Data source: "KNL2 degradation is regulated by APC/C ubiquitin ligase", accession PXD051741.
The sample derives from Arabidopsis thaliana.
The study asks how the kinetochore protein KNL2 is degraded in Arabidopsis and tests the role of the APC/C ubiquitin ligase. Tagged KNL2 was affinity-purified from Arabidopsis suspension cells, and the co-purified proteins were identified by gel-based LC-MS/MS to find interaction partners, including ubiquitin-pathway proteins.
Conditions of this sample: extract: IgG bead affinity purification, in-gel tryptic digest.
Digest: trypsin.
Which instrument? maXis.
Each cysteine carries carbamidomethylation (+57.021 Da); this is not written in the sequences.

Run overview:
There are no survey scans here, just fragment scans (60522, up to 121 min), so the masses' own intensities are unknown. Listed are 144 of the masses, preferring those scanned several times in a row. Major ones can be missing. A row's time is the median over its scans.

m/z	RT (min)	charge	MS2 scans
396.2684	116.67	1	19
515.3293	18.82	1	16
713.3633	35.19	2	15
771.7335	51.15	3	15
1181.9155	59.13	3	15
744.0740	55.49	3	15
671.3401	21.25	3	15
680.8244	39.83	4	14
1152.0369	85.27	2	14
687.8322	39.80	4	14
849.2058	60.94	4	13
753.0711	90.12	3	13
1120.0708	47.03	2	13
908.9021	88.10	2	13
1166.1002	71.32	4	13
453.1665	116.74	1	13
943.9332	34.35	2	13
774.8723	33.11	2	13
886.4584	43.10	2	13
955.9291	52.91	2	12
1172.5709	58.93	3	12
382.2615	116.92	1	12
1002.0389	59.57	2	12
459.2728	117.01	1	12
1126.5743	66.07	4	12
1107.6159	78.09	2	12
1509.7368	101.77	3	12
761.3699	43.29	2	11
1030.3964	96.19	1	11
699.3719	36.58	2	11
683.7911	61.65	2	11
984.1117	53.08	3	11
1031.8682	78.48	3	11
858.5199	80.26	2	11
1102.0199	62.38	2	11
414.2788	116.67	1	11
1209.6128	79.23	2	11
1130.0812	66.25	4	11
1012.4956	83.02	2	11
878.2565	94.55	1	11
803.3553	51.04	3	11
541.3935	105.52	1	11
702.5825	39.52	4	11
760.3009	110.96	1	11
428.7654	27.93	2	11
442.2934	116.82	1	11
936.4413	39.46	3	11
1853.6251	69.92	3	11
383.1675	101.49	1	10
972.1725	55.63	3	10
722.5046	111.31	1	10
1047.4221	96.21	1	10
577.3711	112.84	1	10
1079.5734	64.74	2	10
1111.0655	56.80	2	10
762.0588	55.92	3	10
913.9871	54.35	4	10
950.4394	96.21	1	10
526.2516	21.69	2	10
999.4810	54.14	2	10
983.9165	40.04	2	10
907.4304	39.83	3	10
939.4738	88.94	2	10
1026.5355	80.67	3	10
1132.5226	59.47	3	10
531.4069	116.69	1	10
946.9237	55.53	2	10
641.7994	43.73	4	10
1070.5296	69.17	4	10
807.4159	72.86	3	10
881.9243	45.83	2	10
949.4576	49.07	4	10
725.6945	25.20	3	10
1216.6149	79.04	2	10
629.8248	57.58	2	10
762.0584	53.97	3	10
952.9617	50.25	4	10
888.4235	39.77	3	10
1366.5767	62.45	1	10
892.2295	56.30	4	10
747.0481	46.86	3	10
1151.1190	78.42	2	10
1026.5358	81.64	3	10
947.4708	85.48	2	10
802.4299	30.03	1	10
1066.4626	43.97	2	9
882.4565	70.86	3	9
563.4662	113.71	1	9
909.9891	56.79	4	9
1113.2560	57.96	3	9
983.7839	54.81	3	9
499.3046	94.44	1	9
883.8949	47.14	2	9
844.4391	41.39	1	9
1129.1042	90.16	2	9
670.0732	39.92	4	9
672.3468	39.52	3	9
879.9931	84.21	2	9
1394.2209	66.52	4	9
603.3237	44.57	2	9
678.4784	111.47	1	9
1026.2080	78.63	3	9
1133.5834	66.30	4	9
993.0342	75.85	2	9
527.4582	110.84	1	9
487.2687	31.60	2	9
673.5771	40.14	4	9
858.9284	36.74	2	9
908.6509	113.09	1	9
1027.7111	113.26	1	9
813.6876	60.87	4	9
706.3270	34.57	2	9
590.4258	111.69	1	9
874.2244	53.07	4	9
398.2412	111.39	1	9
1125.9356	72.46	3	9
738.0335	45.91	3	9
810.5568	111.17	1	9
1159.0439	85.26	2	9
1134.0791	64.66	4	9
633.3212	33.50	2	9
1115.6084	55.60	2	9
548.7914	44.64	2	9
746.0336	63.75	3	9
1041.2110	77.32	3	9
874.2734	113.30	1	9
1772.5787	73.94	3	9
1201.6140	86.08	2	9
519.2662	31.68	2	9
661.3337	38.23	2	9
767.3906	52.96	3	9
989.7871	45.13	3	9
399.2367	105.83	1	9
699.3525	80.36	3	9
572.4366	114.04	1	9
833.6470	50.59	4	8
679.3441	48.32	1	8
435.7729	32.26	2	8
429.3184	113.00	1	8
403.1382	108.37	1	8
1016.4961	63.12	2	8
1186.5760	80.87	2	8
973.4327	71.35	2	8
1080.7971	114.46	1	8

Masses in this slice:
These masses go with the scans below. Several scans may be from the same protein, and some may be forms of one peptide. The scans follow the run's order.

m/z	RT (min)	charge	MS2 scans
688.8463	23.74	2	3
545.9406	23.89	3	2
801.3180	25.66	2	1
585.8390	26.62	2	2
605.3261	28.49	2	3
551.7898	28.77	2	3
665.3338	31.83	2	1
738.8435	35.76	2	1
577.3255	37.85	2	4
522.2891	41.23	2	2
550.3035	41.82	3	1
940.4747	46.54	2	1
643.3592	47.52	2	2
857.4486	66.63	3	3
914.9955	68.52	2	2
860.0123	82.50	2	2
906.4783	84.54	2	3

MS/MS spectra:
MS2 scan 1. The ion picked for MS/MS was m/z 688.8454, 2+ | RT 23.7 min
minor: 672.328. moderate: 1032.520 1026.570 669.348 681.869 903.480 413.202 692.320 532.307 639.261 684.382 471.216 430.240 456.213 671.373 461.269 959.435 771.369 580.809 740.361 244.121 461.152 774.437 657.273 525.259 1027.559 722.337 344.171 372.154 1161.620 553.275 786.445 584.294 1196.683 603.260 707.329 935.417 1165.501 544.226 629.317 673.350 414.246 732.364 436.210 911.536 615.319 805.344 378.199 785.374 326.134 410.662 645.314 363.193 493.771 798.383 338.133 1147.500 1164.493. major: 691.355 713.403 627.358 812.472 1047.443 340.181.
What each peak is:
- y4, 461.269
- y5, 532.307
- y7, 774.437
- y8, 903.480
- y9, 1032.520
- y10^2, 580.809
- b5, 603.260
- b4-18, 456.213
Sequence: SEKEELEASLNK
How sure: 90%

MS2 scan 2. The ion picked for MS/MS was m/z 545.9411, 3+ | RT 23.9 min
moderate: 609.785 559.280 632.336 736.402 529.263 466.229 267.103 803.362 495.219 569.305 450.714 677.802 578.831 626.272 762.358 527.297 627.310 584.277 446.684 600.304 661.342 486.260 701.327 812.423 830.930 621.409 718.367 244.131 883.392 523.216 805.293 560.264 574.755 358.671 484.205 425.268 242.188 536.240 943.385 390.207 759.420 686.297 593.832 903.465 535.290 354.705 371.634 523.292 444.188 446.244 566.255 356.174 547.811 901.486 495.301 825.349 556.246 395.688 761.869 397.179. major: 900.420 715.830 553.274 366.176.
What each peak is:
- y3, 390.207
- y4, 553.274
- y5^2, 358.671
- y6, 803.362
- y7, 900.420
- y7^2, 450.714
- y12^2, 761.869
- b2, 242.188
- b6, 736.402
- y4-17, 536.240
- y7-17, 883.392
- y9-18^2, 574.755
- b8-17, 903.465
- int LDH, 366.176
- int LDHE, 495.219
Sequence: IKLDHEPSYYSQR
How sure: 99%

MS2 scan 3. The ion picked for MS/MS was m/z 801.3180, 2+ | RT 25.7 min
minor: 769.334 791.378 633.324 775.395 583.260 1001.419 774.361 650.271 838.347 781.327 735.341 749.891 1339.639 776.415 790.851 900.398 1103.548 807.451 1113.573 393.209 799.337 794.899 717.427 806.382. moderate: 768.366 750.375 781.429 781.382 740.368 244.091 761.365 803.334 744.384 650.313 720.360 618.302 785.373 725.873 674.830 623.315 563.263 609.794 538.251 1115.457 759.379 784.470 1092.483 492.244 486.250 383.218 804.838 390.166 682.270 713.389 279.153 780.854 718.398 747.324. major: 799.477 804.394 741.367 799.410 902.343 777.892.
What each peak is:
- y4, 583.260
- y7, 902.343
- y8, 1001.419
- y9, 1115.457
- b2, 244.091
- y6-64, 781.327
- y7-64, 838.347
- b6-18, 682.270
Sequence: NENENVGDM[+15.9949]FM[+15.9949]NR
How sure: 90%

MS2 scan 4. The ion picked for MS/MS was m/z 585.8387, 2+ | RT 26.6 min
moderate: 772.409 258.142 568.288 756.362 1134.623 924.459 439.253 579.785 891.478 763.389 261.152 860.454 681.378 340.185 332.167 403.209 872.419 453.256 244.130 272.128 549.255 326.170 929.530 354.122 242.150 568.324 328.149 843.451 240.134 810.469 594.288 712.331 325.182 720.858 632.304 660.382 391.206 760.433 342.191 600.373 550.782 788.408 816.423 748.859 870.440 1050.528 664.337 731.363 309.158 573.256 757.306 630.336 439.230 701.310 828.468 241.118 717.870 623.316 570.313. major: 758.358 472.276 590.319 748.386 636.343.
What each peak is:
- y4, 472.276
- y5, 600.373
- y8, 929.530
- b2, 242.150
- y7-18, 810.469
- b3-17, 326.170
- b4-17, 439.253
Sequence: QITIDKPDIK
How sure: 90%

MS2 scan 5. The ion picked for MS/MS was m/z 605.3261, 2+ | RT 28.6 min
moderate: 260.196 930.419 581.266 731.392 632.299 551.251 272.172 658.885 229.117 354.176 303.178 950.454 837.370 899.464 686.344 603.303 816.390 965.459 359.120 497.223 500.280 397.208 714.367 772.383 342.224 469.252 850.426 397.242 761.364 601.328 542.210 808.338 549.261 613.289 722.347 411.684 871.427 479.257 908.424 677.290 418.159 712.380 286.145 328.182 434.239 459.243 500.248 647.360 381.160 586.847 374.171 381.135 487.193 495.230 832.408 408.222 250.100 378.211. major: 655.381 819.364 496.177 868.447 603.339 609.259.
What each peak is:
- y2, 260.196
- y5, 603.339
- y6, 731.392
- y7, 868.447
- b2, 229.117
- b4, 479.257
- b6, 722.347
- b7, 837.370
- b8, 950.454
- y6-17, 714.367
- y7-18, 850.426
- b7-18, 819.364
- int QDD, 359.120
- int HQDD, 496.177
Sequence: EVLHQDDLLK
How sure: 99%

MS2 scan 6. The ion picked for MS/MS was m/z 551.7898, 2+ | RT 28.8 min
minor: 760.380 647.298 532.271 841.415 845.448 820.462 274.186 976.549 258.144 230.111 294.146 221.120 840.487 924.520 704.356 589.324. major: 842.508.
What each peak is:
- y2, 274.186
- y4, 532.271
- y5, 647.298
- y6, 760.380
- b3, 230.111
Sequence: TGAIIDEEVR
How sure: 90%

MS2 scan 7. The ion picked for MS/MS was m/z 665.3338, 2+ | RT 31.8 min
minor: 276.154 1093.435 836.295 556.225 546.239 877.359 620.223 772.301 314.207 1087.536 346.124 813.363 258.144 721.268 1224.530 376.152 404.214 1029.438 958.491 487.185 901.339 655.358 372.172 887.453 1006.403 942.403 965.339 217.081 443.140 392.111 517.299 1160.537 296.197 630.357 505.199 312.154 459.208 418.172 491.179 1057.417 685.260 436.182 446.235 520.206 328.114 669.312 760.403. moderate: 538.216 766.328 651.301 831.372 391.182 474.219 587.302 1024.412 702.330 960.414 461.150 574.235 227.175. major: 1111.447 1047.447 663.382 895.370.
What each peak is:
- y4, 446.235
- y6, 630.357
- y8, 887.453
- y9, 958.491
- y10, 1087.536
- b3, 372.172
Sequence: LEEAQEALGVDR
How sure: 90%

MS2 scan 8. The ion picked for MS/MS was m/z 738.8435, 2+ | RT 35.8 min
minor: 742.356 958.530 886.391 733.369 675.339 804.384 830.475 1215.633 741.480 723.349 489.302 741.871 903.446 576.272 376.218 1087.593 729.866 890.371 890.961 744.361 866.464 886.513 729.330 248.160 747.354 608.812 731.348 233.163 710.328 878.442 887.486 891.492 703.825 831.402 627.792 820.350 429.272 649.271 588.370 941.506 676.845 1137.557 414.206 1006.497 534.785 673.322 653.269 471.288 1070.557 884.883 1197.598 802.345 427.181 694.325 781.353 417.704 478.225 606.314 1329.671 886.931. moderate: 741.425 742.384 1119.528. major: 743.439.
What each peak is:
- y5, 576.272
- y6, 675.339
- y7, 804.384
- y8, 903.446
- y10, 1119.528
- b7, 802.345
- b4-18, 427.181
Sequence: DIESEVEVSQEGR
How sure: 90%
Probably co-isolated: FLEQQNQVLQTK/2 at m/z 738.39, with y2 248.160, y3 376.218, y4 489.302, y5 588.370, y7 830.475, y8 958.530, y10 1215.633, b11 1329.671

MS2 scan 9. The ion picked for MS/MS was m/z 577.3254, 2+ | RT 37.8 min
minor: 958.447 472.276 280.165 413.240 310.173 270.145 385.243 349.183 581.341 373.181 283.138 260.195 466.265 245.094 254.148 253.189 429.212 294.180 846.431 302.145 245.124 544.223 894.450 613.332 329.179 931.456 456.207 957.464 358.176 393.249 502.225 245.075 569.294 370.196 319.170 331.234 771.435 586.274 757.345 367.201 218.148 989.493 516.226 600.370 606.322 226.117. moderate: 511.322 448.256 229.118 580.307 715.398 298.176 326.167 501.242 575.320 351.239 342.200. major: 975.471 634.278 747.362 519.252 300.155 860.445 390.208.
What each peak is:
- y2, 260.195
- y4, 472.276
- y5, 600.370
- y6, 715.398
- b3, 326.167
- b8, 894.450
- a3, 298.176
Sequence: [-17.0265]-QITIDKPDIK
How sure: 90%

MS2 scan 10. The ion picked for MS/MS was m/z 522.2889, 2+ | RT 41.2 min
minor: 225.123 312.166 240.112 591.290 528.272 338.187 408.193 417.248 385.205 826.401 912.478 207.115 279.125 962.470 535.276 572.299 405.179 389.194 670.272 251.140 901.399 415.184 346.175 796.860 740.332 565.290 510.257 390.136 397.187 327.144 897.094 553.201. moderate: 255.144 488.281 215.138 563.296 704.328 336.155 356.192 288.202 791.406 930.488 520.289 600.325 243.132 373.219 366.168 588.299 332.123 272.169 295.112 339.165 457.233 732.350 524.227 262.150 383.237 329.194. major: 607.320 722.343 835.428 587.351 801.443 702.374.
What each peak is:
- y2, 288.202
- y3, 417.248
- y4, 488.281
- y5, 587.351
- y6, 702.374
- y7, 801.443
- y8, 930.488
- b2, 243.132
- b4, 457.233
- y8-18, 912.478
- b2-18, 225.123
- a2, 215.138
- int VDVA, 385.205
- int DVAE, 415.184
Sequence: LEVDVAELR
How sure: 99%

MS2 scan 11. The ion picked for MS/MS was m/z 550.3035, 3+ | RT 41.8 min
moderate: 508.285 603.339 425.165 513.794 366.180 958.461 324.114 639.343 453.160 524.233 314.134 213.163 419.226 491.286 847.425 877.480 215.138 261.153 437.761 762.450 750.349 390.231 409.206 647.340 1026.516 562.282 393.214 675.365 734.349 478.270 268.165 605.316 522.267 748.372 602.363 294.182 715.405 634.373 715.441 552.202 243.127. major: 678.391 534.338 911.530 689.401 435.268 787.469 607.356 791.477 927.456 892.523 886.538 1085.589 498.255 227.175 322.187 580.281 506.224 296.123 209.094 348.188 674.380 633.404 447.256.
What each peak is:
- y2, 261.153
- y3, 348.188
- y4, 447.256
- y5, 562.282
- y6, 675.365
- y8, 927.456
- y9, 1026.516
- y12^2, 647.340
- b2, 227.175
Sequence: LLEPGLVDHIDVSNK
How sure: 90%
Probably co-isolated: TLVLALATGNK/2 at m/z 550.84, with b2 215.138, y4 419.226, y7 674.380, y8 787.469, y9 886.538

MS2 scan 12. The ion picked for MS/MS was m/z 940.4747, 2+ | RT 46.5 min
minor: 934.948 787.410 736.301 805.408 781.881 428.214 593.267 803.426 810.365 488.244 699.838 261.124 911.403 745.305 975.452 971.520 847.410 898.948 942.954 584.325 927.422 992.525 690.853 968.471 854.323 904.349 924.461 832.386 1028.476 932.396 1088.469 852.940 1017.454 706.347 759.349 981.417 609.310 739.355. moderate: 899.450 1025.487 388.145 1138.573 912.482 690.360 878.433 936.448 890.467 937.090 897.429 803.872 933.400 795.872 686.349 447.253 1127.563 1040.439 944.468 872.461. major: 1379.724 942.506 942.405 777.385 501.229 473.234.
What each peak is:
- y7, 872.461
- y8, 971.520
- y10^2, 584.325
- y12, 1379.724
- y12^2, 690.360
- b4, 388.145
- b5, 501.229
- b8, 810.365
- y15-17^2, 852.940
- a5, 473.234
Sequence: ASNDIPDPVVDVQINQR
How sure: 90%

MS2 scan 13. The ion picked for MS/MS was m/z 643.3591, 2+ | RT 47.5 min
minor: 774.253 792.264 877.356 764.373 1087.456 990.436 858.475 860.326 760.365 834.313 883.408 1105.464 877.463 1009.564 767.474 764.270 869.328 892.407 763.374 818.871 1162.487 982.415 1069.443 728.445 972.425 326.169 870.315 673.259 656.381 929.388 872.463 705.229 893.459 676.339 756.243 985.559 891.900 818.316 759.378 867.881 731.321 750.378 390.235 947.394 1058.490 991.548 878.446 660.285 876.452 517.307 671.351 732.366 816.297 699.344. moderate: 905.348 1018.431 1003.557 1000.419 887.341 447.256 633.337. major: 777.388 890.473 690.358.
What each peak is:
- y9, 1009.564
- b6, 699.344
- y9-18, 991.548
- b8-18^2, 447.256
- a6, 671.351
Sequence: YLGDLHVLDLK
How sure: 60%

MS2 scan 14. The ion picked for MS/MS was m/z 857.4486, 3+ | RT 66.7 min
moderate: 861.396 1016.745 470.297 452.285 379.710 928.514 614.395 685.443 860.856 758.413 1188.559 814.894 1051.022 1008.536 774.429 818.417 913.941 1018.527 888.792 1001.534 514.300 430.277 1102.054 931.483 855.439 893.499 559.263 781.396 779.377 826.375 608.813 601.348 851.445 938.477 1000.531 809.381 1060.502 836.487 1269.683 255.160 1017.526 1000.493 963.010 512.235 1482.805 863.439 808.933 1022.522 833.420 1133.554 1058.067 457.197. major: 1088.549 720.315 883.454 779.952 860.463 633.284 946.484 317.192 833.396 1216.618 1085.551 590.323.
What each peak is:
- y3, 317.192
- y4, 430.277
- y6, 614.395
- y7, 685.443
- y9, 928.514
- y10, 1088.549
- y21^2, 1051.022
- b5, 470.297
- b12, 1085.551
- b14, 1269.683
- b16, 1482.805
- b5-18, 452.285
- p-18^3, 851.445
Sequence: LAALTPGFAGADIANVCNEAALIAAR
How sure: 90%

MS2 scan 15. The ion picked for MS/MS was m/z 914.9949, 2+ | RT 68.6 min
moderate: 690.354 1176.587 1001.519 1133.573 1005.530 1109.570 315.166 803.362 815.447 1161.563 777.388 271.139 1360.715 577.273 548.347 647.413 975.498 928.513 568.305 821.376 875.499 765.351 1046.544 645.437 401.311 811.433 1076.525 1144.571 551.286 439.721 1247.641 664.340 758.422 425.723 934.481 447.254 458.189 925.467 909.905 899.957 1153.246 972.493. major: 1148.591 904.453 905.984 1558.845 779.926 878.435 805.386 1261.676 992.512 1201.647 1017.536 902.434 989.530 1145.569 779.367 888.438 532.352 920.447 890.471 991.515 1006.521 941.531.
What each peak is:
- y8, 888.438
- y9, 1001.519
- y10, 1148.591
- y11, 1261.676
- y14, 1558.845
- y14^2, 779.926
- y15^2, 815.447
- b3, 271.139
- b6, 568.305
- b9, 941.531
- b6-17, 551.286
- b8-17, 811.433
- p-18^2, 905.984
Sequence: QAAPSIIFIDEIDAIGR
How sure: 90%

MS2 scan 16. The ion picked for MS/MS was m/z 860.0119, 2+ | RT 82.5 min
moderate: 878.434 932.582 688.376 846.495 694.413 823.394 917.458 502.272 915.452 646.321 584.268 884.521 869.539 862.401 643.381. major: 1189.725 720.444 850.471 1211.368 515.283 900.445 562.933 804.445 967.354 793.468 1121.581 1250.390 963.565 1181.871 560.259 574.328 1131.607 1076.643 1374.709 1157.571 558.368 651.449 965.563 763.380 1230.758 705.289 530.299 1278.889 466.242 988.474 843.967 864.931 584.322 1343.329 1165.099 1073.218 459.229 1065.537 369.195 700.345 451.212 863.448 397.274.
What each peak is:
- y4, 466.242
- y7, 793.468
- y8, 850.471
- y9, 963.565
- y10, 1076.643
- y11, 1189.725
- b5, 530.299
- b6, 643.381
- b8, 869.539
Sequence: FAPTLLLLGTLIYGAR
How sure: 90%

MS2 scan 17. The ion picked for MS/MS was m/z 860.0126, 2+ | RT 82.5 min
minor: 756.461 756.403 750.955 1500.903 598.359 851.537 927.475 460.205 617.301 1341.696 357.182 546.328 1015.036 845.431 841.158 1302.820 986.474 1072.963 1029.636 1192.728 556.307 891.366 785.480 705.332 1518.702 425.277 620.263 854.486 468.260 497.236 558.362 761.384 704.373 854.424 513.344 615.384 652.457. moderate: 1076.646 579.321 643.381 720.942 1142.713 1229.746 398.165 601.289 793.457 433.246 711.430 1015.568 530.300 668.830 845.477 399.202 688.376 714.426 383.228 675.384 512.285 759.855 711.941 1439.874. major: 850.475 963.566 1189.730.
The same precursor as scan 16 and at about the same time. The peaks in common include scan 16's b5, b6, y7, y8, y9, y10 and y11.
What each peak is:
- y5, 579.321
- y7, 793.457
- y8, 850.475
- y9, 963.566
- y10, 1076.646
- y11, 1189.730
- y12, 1302.820
- y14, 1500.903
- y14^2, 750.955
- b5, 530.300
- b6, 643.381
- b7, 756.461
- y6-17, 675.384
- b4-18, 399.202
- b5-18, 512.285
- b8-18, 851.537
- a6, 615.384
- int APTL, 383.228
- int PTLL, 425.277
Sequence: FAPTLLLLGTLIYGAR
How sure: 99%

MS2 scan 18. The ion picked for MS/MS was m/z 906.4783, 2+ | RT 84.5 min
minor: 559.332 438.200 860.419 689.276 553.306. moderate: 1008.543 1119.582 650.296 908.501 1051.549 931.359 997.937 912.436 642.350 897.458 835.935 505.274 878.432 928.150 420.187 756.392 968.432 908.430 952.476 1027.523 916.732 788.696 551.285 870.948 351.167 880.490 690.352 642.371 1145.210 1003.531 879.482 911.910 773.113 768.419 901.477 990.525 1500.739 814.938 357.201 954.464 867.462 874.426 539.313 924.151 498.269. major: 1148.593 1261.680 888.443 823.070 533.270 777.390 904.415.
Against scan 15, this peptide measures about 17.03 Da lighter. Recurring here: that scan's y8, y10 and y11. Moved by the same mass: scan 15's b6 to 551.285.
What each peak is:
- y8, 888.443
- y10, 1148.593
- y11, 1261.680
- b4, 351.167
- b5, 438.200
- b6, 551.285
- y7-17, 756.392
- b5-18, 420.187
- b6-18, 533.270
Sequence: [-17.0265]-QAAPSIIFIDEIDAIGR
How sure: 90%

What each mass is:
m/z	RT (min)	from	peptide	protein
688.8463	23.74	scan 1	SEKEELEASLNK	ACBP4
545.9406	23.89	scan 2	IKLDHEPSYYSQR	FTSH3 (or a close relative)
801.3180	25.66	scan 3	NENENVGDM[+15.9949]FM[+15.9949]NR	FTSH3
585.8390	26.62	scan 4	QITIDKPDIK	FTSH3 (or a close relative)
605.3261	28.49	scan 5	EVLHQDDLLK	FTSH3
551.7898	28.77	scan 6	TGAIIDEEVR	FTSH3
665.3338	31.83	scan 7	LEEAQEALGVDR	FTSH3
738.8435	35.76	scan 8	DIESEVEVSQEGR	ACBP4
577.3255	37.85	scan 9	[-17.0265]-QITIDKPDIK	FTSH3 (or a close relative)
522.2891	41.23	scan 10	LEVDVAELR	ACBP4
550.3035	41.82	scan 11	LLEPGLVDHIDVSNK	FTSH3
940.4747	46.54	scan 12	ASNDIPDPVVDVQINQR	a variant or close relative of ACBP4
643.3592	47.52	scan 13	YLGDLHVLDLK (uncertain)	ACBP4 (or a close relative), if the peptide is right
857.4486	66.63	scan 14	LAALTPGFAGADIANVCNEAALIAAR	FTSH3 (or a close relative)
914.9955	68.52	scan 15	QAAPSIIFIDEIDAIGR	FTSH3
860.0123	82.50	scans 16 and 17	FAPTLLLLGTLIYGAR	FTSH3
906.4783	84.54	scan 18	[-17.0265]-QAAPSIIFIDEIDAIGR	FTSH3

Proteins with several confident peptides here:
- Scans 1, 8, 10 and 12: 4 peptides of Acyl-CoA-binding domain-containing protein 4 (ACBP4, Q9MA55) or of its close relatives. Scan 13 may belong here too.
- Scans 2, 3, 4, 5, 6, 7, 9, 11, 14, 15, 16, 17 and 18: 10 peptides of ATP-dependent zinc metalloprotease FTSH 3, mitochondrial (FTSH3, Q84WU8). These scans cover residues 119-131, 168-182, 234-245, 266-281, 412-428, 486-495, 508-546, 705-714 and 746-755 of its 809 residues. 3 of the peptides could also come from a close relative.